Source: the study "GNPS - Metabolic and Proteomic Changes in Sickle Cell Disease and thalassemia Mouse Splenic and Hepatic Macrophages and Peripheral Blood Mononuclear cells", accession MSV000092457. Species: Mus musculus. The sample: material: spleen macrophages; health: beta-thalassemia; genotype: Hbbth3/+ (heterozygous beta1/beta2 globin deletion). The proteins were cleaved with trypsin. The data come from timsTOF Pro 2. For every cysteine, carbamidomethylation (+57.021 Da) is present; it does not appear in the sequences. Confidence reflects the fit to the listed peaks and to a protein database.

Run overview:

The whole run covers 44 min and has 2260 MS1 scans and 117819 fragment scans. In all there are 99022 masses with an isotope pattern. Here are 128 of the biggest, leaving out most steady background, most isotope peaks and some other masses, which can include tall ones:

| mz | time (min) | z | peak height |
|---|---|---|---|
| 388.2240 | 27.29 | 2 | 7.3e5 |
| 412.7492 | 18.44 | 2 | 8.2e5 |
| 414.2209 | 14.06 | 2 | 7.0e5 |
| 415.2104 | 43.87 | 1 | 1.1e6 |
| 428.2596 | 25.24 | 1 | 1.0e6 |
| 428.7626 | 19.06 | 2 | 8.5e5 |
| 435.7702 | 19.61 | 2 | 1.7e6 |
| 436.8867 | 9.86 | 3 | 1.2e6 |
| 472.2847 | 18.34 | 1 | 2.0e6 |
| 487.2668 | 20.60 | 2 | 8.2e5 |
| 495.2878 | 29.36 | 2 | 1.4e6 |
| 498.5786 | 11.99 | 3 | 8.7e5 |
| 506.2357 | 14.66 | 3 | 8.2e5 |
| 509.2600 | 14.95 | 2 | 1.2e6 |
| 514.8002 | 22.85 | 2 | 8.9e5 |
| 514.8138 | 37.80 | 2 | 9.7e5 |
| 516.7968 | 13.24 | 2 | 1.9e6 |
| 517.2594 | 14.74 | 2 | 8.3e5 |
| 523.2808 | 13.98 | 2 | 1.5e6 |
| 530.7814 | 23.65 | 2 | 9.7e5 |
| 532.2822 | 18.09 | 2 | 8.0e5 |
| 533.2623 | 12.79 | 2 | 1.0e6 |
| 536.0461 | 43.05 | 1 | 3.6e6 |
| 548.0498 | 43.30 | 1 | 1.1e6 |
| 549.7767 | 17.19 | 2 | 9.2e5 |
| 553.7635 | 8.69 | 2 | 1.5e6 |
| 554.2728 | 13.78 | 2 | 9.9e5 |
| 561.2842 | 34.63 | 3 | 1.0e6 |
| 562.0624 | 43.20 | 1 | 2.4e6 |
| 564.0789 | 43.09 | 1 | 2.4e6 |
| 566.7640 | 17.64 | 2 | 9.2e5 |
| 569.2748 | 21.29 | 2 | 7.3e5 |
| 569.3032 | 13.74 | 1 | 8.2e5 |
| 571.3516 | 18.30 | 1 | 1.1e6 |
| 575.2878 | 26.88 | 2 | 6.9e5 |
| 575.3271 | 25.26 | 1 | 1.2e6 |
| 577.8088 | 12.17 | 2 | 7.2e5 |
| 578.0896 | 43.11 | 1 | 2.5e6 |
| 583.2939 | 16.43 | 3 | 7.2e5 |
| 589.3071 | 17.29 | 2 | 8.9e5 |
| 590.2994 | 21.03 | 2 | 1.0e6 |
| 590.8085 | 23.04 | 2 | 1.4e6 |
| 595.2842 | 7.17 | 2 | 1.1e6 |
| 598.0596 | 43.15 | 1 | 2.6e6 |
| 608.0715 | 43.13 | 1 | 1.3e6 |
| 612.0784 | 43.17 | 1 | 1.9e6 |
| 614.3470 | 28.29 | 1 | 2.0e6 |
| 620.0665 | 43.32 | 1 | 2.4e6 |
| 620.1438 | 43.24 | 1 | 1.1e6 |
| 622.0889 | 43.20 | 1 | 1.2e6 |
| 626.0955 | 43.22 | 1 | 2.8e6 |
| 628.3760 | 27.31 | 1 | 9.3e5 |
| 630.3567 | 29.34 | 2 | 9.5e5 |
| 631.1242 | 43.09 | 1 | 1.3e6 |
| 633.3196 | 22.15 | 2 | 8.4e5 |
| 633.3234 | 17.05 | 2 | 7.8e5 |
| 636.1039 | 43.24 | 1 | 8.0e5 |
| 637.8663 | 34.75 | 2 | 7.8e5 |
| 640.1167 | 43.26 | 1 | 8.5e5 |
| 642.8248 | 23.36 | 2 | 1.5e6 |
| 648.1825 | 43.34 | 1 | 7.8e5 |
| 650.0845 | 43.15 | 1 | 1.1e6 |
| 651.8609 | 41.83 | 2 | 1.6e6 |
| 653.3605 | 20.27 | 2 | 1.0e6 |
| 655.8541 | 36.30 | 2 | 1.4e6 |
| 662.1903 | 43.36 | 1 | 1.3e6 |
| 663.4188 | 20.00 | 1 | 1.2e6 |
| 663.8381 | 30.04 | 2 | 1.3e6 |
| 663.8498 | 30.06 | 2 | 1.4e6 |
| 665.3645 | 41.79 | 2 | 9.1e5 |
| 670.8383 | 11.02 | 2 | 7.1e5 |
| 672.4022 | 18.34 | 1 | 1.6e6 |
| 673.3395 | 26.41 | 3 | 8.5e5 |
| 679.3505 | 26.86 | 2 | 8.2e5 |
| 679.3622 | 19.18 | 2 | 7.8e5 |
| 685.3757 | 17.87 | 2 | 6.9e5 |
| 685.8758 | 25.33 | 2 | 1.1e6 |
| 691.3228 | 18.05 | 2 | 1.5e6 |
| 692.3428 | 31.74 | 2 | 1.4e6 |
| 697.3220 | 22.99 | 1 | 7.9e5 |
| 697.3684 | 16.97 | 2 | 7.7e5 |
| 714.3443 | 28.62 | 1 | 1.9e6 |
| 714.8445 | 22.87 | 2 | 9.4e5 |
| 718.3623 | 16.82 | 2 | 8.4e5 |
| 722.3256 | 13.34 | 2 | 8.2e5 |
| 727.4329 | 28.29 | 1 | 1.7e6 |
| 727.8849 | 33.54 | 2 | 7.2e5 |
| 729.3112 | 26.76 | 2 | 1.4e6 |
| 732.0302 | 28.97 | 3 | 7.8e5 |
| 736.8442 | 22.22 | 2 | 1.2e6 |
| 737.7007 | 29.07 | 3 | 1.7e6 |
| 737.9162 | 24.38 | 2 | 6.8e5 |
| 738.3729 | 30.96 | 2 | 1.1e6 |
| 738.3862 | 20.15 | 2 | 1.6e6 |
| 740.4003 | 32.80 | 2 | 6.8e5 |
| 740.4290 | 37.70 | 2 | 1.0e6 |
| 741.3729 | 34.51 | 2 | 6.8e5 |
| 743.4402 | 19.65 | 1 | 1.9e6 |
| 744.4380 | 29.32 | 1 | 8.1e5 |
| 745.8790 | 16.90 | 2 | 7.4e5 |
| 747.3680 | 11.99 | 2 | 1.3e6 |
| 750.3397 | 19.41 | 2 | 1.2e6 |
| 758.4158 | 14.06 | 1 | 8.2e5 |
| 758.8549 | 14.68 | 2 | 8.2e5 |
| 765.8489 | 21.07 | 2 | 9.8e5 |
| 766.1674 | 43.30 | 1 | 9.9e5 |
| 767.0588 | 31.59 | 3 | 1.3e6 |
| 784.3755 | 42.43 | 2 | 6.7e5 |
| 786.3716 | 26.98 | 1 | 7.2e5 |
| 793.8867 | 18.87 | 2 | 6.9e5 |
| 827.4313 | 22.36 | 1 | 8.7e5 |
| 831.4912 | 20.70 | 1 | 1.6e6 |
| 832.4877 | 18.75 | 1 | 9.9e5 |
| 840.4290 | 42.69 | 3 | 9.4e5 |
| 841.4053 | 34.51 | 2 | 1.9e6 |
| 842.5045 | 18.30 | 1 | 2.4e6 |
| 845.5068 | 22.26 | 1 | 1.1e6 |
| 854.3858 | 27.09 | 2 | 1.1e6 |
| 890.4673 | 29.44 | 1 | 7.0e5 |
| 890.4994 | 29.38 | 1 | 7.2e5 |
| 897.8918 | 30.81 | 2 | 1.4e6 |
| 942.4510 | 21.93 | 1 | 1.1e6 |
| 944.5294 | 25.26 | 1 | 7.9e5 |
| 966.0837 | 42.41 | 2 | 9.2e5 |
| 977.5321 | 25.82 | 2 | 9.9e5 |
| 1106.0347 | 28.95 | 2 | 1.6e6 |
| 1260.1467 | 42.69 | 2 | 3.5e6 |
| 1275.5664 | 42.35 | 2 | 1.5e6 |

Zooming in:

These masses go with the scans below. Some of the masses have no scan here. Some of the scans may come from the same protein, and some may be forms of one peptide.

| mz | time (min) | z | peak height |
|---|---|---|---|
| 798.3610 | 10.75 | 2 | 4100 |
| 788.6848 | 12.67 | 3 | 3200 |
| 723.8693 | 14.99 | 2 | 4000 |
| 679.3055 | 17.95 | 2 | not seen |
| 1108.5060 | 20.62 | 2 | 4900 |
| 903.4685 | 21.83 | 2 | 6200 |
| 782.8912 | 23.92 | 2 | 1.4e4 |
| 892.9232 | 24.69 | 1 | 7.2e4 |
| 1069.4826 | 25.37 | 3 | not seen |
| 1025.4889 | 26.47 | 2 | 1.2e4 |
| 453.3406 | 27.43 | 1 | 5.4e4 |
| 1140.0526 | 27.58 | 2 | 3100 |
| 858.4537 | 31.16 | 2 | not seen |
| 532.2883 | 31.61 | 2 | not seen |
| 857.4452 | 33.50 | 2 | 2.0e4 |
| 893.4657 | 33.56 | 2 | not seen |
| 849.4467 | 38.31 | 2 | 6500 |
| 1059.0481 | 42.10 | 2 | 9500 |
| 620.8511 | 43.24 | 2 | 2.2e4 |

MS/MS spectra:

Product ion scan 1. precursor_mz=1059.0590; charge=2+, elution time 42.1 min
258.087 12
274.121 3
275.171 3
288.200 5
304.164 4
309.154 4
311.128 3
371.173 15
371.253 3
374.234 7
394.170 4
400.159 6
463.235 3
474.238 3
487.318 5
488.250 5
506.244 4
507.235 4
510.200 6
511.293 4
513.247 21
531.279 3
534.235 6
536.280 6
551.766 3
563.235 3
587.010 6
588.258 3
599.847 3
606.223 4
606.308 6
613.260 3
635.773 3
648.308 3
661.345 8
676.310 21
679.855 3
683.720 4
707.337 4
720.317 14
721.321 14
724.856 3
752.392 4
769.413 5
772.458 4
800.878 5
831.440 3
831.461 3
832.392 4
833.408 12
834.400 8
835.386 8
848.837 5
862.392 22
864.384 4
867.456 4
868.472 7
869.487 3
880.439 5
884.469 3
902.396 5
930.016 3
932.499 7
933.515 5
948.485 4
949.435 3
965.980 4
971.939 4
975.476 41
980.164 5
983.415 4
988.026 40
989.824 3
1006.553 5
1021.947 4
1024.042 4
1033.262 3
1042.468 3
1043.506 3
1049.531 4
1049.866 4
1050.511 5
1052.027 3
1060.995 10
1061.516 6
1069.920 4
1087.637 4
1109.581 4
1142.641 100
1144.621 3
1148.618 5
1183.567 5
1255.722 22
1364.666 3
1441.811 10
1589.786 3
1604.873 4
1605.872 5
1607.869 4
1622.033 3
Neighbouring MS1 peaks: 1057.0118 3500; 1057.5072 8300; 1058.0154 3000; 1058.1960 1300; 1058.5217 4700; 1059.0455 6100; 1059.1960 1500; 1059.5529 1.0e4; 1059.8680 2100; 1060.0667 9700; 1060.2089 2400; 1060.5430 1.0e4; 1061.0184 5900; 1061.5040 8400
Assignments:
* 275.171 = y2 +QK
* 374.234 = y3 +V
* 487.318 = y4 +I
* 831.461 = y7 +ESQ
* 932.499 = y8 +T
* 1142.641 = y10 +PL
* 1255.722 = y11 +L
* 1441.811 = y12 +W
* 1604.873 = y13 +Y
* 988.026 = y16^2+ +PCI
* 400.159 = b4
* 513.247 = b5 +I
* 676.310 = b6 +Y
* 862.392 = b7 +W
* 975.476 = b8 +L
* 834.400 = a7
* 274.121 = int CI
* 371.173 = int PCI
* 463.235 = int IYW
* 534.235 = int PCIY
* 720.317 = int PCIYW
* 1605.872 = y13 iso1
Hits:
1) AAPCIYWLPLTESQIVQK [secure]
Protein: Apoptotic chromatin condensation inducer in the nucleus (Acin1, Q9JIX8)

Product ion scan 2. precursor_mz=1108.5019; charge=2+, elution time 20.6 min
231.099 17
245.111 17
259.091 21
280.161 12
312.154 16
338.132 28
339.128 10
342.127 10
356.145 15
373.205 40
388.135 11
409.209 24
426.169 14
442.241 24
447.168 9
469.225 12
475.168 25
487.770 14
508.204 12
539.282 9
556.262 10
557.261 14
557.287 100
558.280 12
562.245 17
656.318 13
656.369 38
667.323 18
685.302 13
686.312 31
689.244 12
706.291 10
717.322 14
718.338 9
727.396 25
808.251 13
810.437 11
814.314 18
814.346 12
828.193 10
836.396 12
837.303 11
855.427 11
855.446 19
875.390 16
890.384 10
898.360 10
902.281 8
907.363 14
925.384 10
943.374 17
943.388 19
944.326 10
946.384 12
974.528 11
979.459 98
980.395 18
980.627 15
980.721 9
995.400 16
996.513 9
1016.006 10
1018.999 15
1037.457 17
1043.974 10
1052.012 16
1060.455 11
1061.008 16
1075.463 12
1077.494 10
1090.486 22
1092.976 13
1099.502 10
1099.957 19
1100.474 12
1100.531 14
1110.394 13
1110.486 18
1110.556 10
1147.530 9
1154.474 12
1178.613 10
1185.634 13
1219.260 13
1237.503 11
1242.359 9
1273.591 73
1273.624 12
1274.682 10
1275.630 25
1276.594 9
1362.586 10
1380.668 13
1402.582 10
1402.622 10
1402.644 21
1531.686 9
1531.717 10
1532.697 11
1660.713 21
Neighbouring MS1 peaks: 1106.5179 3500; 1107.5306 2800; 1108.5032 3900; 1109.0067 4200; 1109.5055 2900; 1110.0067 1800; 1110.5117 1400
Assignments:
* 373.205 = y3 +PEK
* 557.287 = y5 +PS
* 656.369 = y6 +V
* 727.396 = y7 +A
* 1273.624 = y12
* 1402.644 = y13 +E
* 1531.686 = y14 +E
* 1660.713 = y15 +E
* 979.459 = y18^2+ +PLS
* 1043.974 = y19^2+ +E
* 259.091 = b2 +EE
* 356.145 = b3 +P
* 469.225 = b4 +L
* 556.262 = b5 +S
* 685.302 = b6 +E
* 814.346 = b7 +E
* 943.388 = b8 +E
* 539.282 = y5-18
* 810.437 = y8-18
* 338.132 = b3-18
* 925.384 = b8-18
* 231.099 = a2
* 1099.502 = parent-18^2+
* 388.135 = int EEE
* 475.168 = int SEEE
* 1532.697 = y14 iso1
Hits:
1) EEPLSEEEPCTSTAVPSPEK [secure]
Protein: Nucleolar protein 58 (Nop58, Q6DFW4)

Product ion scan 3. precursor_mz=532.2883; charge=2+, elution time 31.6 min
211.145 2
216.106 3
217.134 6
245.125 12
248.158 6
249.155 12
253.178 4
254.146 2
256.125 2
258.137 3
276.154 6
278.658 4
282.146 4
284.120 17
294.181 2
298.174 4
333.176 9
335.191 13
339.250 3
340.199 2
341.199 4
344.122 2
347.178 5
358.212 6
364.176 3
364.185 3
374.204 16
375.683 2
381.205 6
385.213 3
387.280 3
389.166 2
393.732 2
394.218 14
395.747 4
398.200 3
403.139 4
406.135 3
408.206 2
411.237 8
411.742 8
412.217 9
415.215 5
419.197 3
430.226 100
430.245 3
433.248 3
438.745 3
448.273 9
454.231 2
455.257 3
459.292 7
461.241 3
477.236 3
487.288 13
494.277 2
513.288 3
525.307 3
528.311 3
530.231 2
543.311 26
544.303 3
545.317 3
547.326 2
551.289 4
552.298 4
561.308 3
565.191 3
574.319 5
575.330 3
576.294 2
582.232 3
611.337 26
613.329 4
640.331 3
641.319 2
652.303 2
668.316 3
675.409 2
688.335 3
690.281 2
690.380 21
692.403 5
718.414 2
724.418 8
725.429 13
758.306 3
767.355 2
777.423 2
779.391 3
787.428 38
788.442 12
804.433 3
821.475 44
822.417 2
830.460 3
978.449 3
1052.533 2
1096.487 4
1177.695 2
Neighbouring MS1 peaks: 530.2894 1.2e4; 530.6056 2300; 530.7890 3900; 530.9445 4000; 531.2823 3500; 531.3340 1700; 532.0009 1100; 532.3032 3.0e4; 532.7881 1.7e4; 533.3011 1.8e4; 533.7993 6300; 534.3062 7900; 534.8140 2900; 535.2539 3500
Assignments:
* 276.154 = y2 +EK
* 333.176 = y3 +G
* 430.226 = y4 +P
* 543.311 = y5 +L
* 690.380 = y6 +F
* 787.428 = y7 +P
* 394.218 = y7^2+
* 374.204 = b3 +YIP
* 412.217 = y4-18
* 525.307 = y5-18
* 385.213 = y7-18^2+
* 249.155 = a2
* 284.120 = int PGE
* 358.212 = int IPF
Hits:
1) YIPFLPGEK [secure]
Protein: Probable C-C chemokine receptor type 3 (Ccr3, P51678)

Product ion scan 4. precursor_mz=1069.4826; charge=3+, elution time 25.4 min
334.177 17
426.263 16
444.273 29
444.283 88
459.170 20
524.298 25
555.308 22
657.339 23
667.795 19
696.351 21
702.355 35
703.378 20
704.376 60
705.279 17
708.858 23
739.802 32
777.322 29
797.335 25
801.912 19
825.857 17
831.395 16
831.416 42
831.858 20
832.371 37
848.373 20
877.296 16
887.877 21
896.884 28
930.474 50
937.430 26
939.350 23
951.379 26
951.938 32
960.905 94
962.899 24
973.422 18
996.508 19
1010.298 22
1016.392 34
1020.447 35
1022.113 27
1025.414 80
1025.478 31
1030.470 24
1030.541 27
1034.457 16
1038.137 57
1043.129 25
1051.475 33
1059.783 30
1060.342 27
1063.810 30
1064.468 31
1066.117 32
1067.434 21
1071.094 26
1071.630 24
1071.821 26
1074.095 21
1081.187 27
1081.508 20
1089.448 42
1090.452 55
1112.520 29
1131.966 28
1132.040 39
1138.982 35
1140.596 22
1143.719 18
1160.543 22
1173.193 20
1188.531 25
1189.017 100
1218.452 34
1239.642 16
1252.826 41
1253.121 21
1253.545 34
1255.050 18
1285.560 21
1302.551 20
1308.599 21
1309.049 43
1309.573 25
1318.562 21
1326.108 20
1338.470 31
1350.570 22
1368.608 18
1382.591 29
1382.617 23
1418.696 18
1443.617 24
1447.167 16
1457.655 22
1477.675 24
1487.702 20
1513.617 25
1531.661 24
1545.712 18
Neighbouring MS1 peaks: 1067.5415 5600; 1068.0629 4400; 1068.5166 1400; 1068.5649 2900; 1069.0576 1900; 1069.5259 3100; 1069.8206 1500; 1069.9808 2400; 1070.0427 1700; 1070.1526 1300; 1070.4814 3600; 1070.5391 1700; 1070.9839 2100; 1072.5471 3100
Assignments:
* 444.283 = y4
* 702.355 = y6 +EE
* 831.416 = y7 +E
* 930.474 = y8 +V
* 937.430 = y16^2+
* 831.858 = b14^2+
* 960.905 = b16^2+ +EE
* 1025.414 = b17^2+ +E
* 1089.448 = b18^2+ +Q
* 1138.982 = b19^2+ +V
* 1188.531 = b20^2+ +V
* 426.263 = y4-18
* 555.308 = y5-18
* 1140.596 = y10-17
* 524.298 = b5-17
* 887.877 = b15-17^2+
* 1309.049 = b22-17^2+
* 1063.810 = parent-17^3+
* 459.170 = int EEEA
Hits:
1) IKAEVEEEM[Oxidation]EEEEAEEEQVVEEEPTVK [probable]
Protein: Nucleolar protein 58 (Nop58, Q6DFW4)

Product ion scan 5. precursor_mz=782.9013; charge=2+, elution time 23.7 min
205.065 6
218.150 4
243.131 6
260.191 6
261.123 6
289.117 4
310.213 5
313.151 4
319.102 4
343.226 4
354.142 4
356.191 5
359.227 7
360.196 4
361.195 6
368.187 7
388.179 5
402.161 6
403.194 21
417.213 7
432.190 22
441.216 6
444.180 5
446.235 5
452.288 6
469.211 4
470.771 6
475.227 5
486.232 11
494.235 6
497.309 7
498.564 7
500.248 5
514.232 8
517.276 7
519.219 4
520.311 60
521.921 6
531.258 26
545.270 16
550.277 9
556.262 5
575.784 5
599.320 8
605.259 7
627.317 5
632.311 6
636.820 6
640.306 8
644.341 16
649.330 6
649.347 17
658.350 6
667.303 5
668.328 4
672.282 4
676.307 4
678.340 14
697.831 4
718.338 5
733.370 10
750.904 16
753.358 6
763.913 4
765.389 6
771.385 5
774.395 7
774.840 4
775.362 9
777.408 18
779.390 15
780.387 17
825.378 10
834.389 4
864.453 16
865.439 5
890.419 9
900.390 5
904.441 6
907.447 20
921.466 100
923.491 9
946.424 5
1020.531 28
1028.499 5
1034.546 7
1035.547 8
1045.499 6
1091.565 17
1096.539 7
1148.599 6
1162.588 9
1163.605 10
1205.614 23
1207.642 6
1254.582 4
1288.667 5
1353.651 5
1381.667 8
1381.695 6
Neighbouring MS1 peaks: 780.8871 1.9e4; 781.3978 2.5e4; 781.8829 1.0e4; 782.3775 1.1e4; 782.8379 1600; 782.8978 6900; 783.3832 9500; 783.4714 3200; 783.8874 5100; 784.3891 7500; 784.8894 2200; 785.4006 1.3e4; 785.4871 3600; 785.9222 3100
Assignments:
* 520.311 = y4
* 649.347 = y5 +E
* 777.408 = y7 +GA
* 864.453 = y8 +S
* 921.466 = y9 +G
* 1034.546 = y10 +I
* 1148.599 = y11 +N
* 1205.614 = y12 +G
* 733.370 = y14^2+ +LM[Oxidation]
* 360.196 = b3 +VLM[Oxidation]
* 417.213 = b4 +G
* 531.258 = b5 +N
* 644.341 = b6 +I
* 1045.499 = b11
* 904.441 = y9-17
* 668.328 = y13-17^2+
* 514.232 = b5-17
* 627.317 = b6-17
* 771.385 = b8-17
* 750.904 = parent-64^2+
* 774.395 = parent-17^2+
* 432.190 = int LM[Oxidation]GN
* 1035.547 = y10 iso1
Hits:
1) VLM[Oxidation]GNIGSGAEPYIK [secure]
Protein: Dedicator of cytokinesis protein 10 (Dock10, Q8BZN6)

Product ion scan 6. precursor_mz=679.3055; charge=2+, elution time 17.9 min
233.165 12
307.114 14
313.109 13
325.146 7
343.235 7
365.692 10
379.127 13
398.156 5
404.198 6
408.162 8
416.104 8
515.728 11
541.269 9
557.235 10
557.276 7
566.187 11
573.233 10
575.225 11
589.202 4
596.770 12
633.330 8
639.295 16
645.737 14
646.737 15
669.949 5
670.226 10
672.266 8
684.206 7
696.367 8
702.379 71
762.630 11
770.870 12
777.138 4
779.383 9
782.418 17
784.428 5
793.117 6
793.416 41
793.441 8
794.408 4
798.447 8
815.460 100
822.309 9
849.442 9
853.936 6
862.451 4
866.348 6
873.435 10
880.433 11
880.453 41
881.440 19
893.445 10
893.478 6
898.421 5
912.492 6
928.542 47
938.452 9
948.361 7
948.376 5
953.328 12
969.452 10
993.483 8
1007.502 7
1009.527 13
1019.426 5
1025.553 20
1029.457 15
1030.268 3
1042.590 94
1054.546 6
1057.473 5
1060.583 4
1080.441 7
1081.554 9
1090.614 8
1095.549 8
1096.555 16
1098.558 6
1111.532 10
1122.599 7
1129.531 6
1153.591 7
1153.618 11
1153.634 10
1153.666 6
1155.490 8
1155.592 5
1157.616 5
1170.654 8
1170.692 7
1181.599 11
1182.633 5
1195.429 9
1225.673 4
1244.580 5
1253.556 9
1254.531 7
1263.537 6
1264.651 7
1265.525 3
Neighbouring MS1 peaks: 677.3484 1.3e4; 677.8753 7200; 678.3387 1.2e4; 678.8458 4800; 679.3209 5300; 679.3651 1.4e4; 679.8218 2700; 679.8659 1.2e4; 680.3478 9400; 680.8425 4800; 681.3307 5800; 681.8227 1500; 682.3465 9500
Assignments:
* 696.367 = y6
* 793.416 = y7 +P
* 880.453 = y8 +S
* 1095.549 = y10 +SQ
* 862.451 = y8-18
Hits:
1) DM[Oxidation]SQSPTSSFVR [probable]
Protein: Dedicator of cytokinesis protein 10 (Dock10, Q8BZN6)

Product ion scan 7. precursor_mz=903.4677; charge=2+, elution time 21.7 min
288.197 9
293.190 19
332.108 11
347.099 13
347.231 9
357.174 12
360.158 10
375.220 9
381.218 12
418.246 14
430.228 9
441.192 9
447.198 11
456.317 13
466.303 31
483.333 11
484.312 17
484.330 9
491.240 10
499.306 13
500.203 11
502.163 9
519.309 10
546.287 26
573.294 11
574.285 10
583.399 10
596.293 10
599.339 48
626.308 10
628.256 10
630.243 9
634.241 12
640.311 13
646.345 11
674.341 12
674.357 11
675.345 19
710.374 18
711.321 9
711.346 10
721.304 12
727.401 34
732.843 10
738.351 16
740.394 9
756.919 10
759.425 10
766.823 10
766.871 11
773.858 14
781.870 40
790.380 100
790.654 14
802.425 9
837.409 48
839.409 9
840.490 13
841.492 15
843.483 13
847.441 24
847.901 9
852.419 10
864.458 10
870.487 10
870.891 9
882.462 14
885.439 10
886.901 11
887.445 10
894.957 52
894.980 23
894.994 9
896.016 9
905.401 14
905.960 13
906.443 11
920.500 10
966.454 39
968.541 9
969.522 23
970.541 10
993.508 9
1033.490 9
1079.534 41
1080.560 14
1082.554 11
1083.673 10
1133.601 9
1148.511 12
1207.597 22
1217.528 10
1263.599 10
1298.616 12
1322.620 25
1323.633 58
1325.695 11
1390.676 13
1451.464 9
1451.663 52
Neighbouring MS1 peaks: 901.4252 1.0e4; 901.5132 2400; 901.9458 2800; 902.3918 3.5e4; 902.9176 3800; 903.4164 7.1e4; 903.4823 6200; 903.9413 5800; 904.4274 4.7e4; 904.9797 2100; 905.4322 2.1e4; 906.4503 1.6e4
Assignments:
* 546.287 = y4
* 674.341 = y5 +Q
* 837.409 = y6 +Y
* 966.454 = y7 +E
* 1079.534 = y8 +L
* 1207.597 = y9 +Q
* 1322.620 = y10 +D
* 1451.663 = y11 +E
* 790.380 = y12^2+ +K
* 484.312 = b4
* 599.339 = b5 +D
* 727.401 = b6 +Q
* 840.490 = b7 +L
* 969.522 = b8 +E
* 781.870 = y12-17^2+
* 466.303 = b4-18
* 710.374 = b6-17
* 456.317 = a4
* 894.957 = parent-17^2+
* 357.174 = int DQL
Hits:
1) LIKEDQLEYQEELR [secure]
Protein: Dedicator of cytokinesis protein 10 (Dock10, Q8BZN6)

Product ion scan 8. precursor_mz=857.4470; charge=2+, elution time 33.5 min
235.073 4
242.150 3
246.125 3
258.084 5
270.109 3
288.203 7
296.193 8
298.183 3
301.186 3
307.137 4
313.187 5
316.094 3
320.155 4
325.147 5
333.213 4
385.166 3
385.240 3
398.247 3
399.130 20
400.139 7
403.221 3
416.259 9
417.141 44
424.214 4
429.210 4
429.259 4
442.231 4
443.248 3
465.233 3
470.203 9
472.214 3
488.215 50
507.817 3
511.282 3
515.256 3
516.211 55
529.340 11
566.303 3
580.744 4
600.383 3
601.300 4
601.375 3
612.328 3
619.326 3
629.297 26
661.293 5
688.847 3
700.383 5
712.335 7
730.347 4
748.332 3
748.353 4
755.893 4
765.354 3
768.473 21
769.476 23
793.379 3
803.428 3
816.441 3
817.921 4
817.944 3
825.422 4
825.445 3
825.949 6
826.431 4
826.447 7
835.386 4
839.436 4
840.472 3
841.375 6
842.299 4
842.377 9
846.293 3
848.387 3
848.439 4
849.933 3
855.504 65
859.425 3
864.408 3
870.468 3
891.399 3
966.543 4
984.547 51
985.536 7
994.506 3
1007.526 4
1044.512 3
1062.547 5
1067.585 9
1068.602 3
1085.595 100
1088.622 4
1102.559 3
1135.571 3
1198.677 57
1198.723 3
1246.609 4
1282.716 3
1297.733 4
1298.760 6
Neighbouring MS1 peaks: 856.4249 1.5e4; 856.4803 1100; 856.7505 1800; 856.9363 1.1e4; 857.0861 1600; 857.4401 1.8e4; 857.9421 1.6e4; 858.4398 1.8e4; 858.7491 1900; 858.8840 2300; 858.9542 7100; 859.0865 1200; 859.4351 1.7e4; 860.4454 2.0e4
Assignments:
* 288.203 = y2 +LR
* 416.259 = y3 +Q
* 529.340 = y4 +L
* 600.383 = y5 +A
* 768.473 = y7 +PA
* 855.504 = y8 +S
* 984.547 = y9 +E
* 1085.595 = y10 +T
* 1198.677 = y11 +I
* 1297.733 = y12 +V
* 270.109 = b3 +[Glu->pyro-Glu]-EAS
* 417.141 = b4 +M[Oxidation]
* 516.211 = b5 +V
* 629.297 = b6 +I
* 730.347 = b7 +T
* 966.543 = y9-18
* 1067.585 = y10-18
* 399.130 = b4-18
* 712.335 = b7-18
* 841.375 = b8-18
* 488.215 = a5
* 601.300 = a6
* 825.445 = parent-64^2+
* 848.439 = parent-18^2+
* 235.073 = int SM[Oxidation]
* 242.150 = int LQ
* 313.187 = int ALQ
* 443.248 = int VITE
Hits:
1) [Glu->pyro-Glu]-EASM[Oxidation]VITESPAALQLR [favoured]
Protein: Stomatin (Stom, P54116), if the peptide is right

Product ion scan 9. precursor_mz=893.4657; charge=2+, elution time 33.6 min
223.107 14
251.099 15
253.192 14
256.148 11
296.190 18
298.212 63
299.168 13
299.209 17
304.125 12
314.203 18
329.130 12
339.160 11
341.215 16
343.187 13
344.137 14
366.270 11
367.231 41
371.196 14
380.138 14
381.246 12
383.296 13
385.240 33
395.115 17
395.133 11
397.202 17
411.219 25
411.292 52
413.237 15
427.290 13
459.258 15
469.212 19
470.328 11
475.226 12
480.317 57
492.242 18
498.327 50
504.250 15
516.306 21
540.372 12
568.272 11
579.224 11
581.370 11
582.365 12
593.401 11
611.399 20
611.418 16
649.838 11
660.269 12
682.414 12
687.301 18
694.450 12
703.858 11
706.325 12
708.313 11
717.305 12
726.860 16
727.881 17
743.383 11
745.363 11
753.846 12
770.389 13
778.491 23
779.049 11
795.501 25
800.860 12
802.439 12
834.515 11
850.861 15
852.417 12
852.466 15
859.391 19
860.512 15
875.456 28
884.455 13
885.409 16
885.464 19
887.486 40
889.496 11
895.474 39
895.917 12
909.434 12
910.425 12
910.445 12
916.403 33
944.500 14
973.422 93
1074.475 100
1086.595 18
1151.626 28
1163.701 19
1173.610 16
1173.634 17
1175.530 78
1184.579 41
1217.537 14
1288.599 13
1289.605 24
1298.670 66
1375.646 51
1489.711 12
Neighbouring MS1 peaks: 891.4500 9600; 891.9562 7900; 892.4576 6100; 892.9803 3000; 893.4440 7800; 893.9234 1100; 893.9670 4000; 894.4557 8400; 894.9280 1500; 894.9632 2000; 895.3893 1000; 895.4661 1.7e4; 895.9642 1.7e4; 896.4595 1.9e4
Assignments:
* 411.219 = y3 +YTK
* 687.301 = y5 +EM[Oxidation]
* 859.391 = y7 +TA
* 916.403 = y8 +G
* 973.422 = y9 +G
* 1074.475 = y10 +T
* 1175.530 = y11 +T
* 1288.599 = y12 +L
* 1375.646 = y13 +S
* 298.212 = b3 +LAL
* 411.292 = b4 +L
* 498.327 = b5 +S
* 611.418 = b6 +L
* 909.434 = y9-64
* 480.317 = b5-18
* 593.401 = b6-18
* 694.450 = b7-18
* 795.501 = b8-18
* 884.455 = parent-18^2+
* 427.290 = int LLSL
* 910.445 = y9-64 iso1
Hits:
1) LALLSLTTGGTAEM[Oxidation]YTK [secure]
Protein: Ribosyldihydronicotinamide dehydrogenase [quinone] (Nqo2, Q9JI75)

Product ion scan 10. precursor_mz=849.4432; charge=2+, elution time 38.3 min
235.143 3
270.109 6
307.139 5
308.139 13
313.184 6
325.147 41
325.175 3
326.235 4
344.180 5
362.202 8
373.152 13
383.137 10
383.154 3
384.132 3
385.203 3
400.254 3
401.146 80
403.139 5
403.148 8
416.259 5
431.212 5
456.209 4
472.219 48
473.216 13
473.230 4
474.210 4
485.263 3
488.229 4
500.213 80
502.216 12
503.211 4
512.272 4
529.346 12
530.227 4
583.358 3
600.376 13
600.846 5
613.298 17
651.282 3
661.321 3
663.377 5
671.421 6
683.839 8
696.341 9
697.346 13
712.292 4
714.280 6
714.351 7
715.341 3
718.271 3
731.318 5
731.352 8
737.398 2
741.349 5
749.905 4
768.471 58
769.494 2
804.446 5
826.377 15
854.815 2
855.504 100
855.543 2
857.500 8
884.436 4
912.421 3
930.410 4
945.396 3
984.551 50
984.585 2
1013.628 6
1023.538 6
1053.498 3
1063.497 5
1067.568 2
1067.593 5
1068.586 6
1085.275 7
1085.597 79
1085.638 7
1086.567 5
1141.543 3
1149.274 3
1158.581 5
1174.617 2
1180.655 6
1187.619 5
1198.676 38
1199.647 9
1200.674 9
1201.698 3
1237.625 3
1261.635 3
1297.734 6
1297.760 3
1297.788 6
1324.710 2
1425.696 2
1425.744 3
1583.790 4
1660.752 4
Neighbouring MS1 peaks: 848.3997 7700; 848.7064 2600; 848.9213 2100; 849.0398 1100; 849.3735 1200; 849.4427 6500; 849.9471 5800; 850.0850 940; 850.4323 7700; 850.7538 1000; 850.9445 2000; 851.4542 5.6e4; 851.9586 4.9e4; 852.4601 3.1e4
Assignments:
* 416.259 = y3 +QLR
* 529.346 = y4 +L
* 600.376 = y5 +A
* 671.421 = y6 +A
* 768.471 = y7 +P
* 855.504 = y8 +S
* 984.551 = y9 +E
* 1085.597 = y10 +T
* 1198.676 = y11 +I
* 1297.760 = y12 +V
* 270.109 = b3 +[Glu->pyro-Glu]-EAS
* 401.146 = b4 +M
* 500.213 = b5 +V
* 613.298 = b6 +I
* 714.351 = b7 +T
* 930.410 = b9 +ES
* 583.358 = y5-17
* 1067.593 = y10-18
* 1068.586 = y10-17
* 1180.655 = y11-18
* 749.905 = y14-17^2+
* 383.137 = b4-18
* 696.341 = b7-18
* 912.421 = b9-18
* 373.152 = a4
* 472.219 = a5
* 313.184 = int ALQ
* 344.180 = int ITE
* 431.212 = int ITES
Hits:
1) [Glu->pyro-Glu]-EASMVITESPAALQLR [favoured]
Protein: Stomatin (Stom, P54116), if the peptide is right

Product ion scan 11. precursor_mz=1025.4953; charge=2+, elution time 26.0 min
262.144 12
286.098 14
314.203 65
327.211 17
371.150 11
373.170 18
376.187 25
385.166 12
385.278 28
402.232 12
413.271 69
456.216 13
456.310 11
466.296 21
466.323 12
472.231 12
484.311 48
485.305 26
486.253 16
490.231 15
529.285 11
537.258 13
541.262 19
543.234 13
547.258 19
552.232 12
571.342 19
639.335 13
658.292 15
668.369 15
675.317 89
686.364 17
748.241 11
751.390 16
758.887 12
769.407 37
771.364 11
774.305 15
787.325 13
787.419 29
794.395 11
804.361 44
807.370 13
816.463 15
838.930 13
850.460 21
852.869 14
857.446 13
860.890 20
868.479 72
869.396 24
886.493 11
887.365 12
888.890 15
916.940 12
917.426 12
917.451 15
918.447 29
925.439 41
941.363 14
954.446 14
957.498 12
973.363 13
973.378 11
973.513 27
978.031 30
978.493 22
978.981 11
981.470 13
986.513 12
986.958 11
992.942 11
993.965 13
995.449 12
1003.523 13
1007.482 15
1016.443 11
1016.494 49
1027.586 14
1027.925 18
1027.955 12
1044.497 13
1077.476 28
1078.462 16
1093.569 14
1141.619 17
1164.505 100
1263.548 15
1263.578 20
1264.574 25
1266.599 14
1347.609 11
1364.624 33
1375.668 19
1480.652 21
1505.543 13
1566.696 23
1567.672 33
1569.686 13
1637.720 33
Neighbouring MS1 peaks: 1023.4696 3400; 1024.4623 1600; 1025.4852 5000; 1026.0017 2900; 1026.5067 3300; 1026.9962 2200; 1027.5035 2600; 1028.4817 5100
Assignments:
* 376.187 = y3 +NSR
* 490.231 = y4 +N
* 547.258 = y5 +G
* 675.317 = y6 +Q
* 804.361 = y7 +E
* 917.451 = y8 +L
* 1077.476 = y9 +C
* 1164.505 = y10 +S
* 1263.578 = y11 +V
* 1364.624 = y12 +T
* 1566.696 = y14 +SD
* 1637.720 = y15 +A
* 925.439 = y17^2+ +LV
* 314.203 = b3 +TVL
* 413.271 = b4 +V
* 484.311 = b5 +A
* 571.342 = b6 +S
* 686.364 = b7 +D
* 787.419 = b8 +T
* 886.493 = b9 +V
* 973.513 = b10 +S
* 1375.668 = b13 +CLE
* 472.231 = y4-18
* 658.292 = y6-17
* 787.325 = y7-17
* 1347.609 = y12-17
* 916.940 = y17-17^2+
* 466.296 = b5-18
* 668.369 = b7-18
* 769.407 = b8-18
* 868.479 = b9-18
* 385.278 = a4
* 1016.494 = parent-18^2+
* 373.170 = int VASD
* 1264.574 = y11 iso1
Hits:
1) TVLVASDTVSCLEQGNNSR [secure]
Protein: Chromosome-associated kinesin KIF4 (Kif4, P33174)

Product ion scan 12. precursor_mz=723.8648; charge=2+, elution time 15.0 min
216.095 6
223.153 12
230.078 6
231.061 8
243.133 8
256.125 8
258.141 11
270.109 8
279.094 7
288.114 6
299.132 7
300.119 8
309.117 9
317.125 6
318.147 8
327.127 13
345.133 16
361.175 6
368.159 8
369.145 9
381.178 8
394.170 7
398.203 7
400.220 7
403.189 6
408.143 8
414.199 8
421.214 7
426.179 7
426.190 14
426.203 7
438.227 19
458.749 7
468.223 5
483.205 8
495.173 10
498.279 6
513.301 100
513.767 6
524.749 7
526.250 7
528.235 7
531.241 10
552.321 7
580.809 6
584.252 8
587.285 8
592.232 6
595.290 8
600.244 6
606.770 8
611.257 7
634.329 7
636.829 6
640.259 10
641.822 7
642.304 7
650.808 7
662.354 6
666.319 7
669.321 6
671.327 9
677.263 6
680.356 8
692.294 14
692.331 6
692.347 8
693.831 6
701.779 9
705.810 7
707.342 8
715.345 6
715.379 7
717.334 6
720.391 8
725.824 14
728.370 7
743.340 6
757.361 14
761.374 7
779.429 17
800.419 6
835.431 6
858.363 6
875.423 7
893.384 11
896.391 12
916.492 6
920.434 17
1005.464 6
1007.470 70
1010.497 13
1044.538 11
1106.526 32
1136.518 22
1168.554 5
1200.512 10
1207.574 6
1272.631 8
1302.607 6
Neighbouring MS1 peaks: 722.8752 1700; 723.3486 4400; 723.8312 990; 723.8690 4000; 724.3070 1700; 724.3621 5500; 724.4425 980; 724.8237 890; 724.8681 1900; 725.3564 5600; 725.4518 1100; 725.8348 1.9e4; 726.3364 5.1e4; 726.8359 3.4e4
Assignments:
* 438.227 = y3 +YQK
* 680.356 = y5 +EL
* 779.429 = y6 +V
* 916.492 = y7 +H
* 458.749 = y7^2+
* 1044.538 = y8 +Q
* 636.829 = y10^2+ +VE
* 403.189 = b4
* 531.241 = b5 +Q
* 650.808 = b11^2+
* 258.141 = y2-17
* 421.214 = y3-17
* 662.354 = y5-18
* 513.767 = y8-18^2+
* 256.125 = b3-18
* 642.304 = b11-17^2+
* 715.345 = parent-17^2+
Hits:
1) SSVEQHVELYQK [probable]
Protein: Transforming growth factor beta-1 proprotein (Tgfb1, P04202)

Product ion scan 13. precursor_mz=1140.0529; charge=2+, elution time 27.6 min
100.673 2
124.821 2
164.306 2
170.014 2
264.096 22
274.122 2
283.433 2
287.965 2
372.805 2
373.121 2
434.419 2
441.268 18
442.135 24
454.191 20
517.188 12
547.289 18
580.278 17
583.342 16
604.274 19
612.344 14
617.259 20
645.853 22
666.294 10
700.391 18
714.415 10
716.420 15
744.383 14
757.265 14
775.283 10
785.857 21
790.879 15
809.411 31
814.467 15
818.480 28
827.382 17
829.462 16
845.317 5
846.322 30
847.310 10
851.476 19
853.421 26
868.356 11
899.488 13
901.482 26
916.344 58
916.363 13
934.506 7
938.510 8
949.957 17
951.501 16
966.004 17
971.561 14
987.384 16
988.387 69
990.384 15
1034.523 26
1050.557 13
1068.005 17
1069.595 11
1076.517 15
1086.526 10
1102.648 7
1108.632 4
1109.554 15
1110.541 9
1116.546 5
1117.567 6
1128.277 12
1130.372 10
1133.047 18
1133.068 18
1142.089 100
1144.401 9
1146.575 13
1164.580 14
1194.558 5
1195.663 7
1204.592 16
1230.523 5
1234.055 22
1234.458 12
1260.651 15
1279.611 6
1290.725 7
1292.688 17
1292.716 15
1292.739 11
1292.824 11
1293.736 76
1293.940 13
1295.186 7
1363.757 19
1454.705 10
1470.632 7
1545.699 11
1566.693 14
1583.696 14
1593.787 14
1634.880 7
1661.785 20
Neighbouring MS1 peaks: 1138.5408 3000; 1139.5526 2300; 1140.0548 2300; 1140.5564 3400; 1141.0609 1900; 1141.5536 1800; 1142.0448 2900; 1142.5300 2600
Assignments:
* 1108.632 = y10
* 1195.663 = y11 +S
* 1292.716 = y12 +P
* 1363.757 = y13 +A
* 1634.880 = y16 +EAA
* 845.317 = b8
* 916.344 = b9 +A
* 987.384 = b10 +A
* 1566.693 = b16
* 901.482 = y18-18^2+
* 442.135 = b4-18
Hits:
1) DPSCGQEAAAPSGPQLQVLEPK [probable]
Protein: Apoptotic chromatin condensation inducer in the nucleus (Acin1, Q9JIX8)

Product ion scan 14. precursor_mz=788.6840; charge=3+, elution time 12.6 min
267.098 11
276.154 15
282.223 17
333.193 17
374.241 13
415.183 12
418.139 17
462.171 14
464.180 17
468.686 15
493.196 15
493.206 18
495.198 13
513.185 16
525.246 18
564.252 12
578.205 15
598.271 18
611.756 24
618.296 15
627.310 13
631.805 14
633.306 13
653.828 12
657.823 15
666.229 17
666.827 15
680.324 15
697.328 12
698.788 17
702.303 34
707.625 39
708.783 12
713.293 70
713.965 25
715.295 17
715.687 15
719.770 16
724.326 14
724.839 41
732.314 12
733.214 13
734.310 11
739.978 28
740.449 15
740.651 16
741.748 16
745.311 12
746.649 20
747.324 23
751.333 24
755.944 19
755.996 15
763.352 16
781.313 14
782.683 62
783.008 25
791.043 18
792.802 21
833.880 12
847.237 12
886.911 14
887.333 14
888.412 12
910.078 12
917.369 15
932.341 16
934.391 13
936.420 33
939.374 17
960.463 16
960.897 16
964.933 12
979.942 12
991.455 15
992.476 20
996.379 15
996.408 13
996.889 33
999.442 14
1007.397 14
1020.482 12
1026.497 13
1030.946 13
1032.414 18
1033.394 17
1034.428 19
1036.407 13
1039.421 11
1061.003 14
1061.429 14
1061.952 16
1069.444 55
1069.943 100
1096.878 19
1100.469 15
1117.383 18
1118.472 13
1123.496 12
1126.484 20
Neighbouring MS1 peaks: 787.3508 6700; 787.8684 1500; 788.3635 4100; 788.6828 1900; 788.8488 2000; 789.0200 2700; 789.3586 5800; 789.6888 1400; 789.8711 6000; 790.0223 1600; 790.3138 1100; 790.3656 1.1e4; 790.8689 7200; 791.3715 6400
Assignments: nothing assigned
Hits: none found

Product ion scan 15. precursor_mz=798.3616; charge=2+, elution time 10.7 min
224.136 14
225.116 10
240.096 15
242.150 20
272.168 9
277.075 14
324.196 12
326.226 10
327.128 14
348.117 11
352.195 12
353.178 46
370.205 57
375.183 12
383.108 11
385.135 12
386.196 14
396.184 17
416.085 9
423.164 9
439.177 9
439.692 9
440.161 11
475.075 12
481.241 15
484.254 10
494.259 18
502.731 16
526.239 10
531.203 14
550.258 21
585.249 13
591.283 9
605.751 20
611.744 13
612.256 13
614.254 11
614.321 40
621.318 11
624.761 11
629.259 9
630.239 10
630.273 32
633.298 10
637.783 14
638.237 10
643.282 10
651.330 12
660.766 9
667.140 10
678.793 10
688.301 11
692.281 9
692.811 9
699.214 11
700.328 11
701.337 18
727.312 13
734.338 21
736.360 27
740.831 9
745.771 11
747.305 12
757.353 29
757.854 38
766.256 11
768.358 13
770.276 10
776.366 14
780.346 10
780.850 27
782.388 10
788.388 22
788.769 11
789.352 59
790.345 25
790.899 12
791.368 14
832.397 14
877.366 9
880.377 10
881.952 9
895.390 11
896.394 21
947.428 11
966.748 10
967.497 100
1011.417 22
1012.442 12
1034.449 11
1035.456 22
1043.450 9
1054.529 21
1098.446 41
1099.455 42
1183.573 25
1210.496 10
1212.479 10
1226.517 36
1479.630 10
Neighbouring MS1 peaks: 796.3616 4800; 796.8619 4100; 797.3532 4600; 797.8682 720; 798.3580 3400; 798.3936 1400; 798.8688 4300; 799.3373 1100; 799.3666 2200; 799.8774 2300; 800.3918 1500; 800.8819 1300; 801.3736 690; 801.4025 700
Assignments:
* 494.259 = y4
* 736.360 = y6 +QN
* 896.394 = y7 +C
* 1011.417 = y8 +D
* 1098.446 = y9 +S
* 1226.517 = y10 +Q
* 734.338 = y12^2+ +LQ
* 242.150 = b2 +QL
* 370.205 = b3 +Q
* 700.328 = b6 +QSD
* 591.283 = y5-17
* 832.397 = y7-64
* 439.692 = y7-18^2+
* 1034.449 = y9-64
* 224.136 = b2-18
* 352.195 = b3-18
* 353.178 = b3-17
* 481.241 = b4-17
* 789.352 = parent-18^2+
* 1099.455 = y9 iso1
Hits:
1) QLQQSDCQNSLM[Oxidation]K [secure]
Protein: Dedicator of cytokinesis protein 10 (Dock10, Q8BZN6)
Another precursor seems to contribute: EQGVESPGAQPASSPR/2 at m/z 798.88, with y6 614.321, b6 630.273, y10 967.497, y11 1054.529, y12 1183.573

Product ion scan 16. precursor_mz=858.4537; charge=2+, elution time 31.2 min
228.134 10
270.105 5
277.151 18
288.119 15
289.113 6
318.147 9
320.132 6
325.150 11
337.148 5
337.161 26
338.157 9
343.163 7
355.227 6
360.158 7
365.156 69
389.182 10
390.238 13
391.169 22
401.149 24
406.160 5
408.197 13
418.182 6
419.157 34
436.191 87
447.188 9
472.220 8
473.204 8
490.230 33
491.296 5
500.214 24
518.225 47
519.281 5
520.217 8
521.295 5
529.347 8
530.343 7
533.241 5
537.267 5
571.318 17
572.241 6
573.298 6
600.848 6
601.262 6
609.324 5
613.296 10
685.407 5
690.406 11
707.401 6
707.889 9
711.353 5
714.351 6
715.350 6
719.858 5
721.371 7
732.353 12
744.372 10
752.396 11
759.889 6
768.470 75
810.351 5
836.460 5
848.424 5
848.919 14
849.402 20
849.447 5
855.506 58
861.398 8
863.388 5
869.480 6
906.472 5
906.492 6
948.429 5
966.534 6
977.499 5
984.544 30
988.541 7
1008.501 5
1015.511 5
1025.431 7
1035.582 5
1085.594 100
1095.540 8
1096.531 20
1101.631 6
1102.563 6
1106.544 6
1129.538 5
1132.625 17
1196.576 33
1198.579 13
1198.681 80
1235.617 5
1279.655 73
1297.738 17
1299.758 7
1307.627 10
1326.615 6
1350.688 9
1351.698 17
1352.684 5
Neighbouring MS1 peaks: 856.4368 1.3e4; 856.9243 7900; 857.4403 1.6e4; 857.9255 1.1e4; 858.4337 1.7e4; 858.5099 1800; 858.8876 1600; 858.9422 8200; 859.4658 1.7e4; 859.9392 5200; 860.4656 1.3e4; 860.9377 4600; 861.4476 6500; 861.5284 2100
Assignments:
* 529.347 = y4
* 768.470 = y7 +PAA
* 855.506 = y8 +S
* 984.544 = y9 +E
* 1085.594 = y10 +T
* 1198.681 = y11 +I
* 1297.738 = y12 +V
* 288.119 = b3 +EAS
* 419.157 = b4 +M
* 518.225 = b5 +V
* 732.353 = b7 +IT
* 861.398 = b8 +E
* 948.429 = b9 +S
* 966.534 = y9-18
* 270.105 = b3-18
* 401.149 = b4-18
* 500.214 = b5-18
* 613.296 = b6-18
* 714.351 = b7-18
* 490.230 = a5
* 849.447 = parent-18^2+
* 318.147 = int SMV
* 389.182 = int ASMV
Hits:
1) EASMVITESPAALQLR [secure]
Protein: Stomatin (Stom, P54116)

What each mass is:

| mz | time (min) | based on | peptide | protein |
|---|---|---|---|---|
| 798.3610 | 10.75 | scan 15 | QLQQSDCQNSLM[Oxidation]K | Dock10 |
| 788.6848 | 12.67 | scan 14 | unassigned | - |
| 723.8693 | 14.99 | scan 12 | SSVEQHVELYQK | Tgfb1 |
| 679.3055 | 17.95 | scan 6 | DM[Oxidation]SQSPTSSFVR | Dock10 |
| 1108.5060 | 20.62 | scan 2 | EEPLSEEEPCTSTAVPSPEK | Nop58 |
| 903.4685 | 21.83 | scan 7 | LIKEDQLEYQEELR | Dock10 |
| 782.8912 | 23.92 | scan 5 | VLM[Oxidation]GNIGSGAEPYIK | Dock10 |
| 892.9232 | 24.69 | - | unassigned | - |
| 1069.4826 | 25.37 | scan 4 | IKAEVEEEM[Oxidation]EEEEAEEEQVVEEEPTVK | Nop58 |
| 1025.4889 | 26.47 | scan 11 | TVLVASDTVSCLEQGNNSR | Kif4 |
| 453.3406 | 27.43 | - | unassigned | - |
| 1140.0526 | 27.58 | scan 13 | DPSCGQEAAAPSGPQLQVLEPK | Acin1 |
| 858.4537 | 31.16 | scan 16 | EASMVITESPAALQLR | Stom |
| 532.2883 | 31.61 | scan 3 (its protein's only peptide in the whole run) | YIPFLPGEK | Ccr3 (rests on one peptide) |
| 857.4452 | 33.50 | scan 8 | [Glu->pyro-Glu]-EASM[Oxidation]VITESPAALQLR (uncertain) | Stom, if the peptide is right |
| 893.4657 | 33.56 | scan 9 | LALLSLTTGGTAEM[Oxidation]YTK | Nqo2 |
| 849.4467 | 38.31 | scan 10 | [Glu->pyro-Glu]-EASMVITESPAALQLR (uncertain) | Stom, if the peptide is right |
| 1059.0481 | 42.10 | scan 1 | AAPCIYWLPLTESQIVQK | Acin1 |
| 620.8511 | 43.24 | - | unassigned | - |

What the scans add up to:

- Scans 1 and 13: 2 peptides of Apoptotic chromatin condensation inducer in the nucleus (Acin1, Q9JIX8). These scans cover residues 673-694 and 1219-1236 of its 1338 residues.
- Scans 2 and 4: 2 peptides of Nucleolar protein 58 (Nop58, Q6DFW4). These scans cover residues 466-492 and 505-524 of its 536 residues.
- Scans 5, 6, 7 and 15: 4 peptides of Dedicator of cytokinesis protein 10 (Dock10, Q8BZN6). These scans cover residues 514-528, 873-884, 1504-1516 and 2118-2131 of its 2187 residues.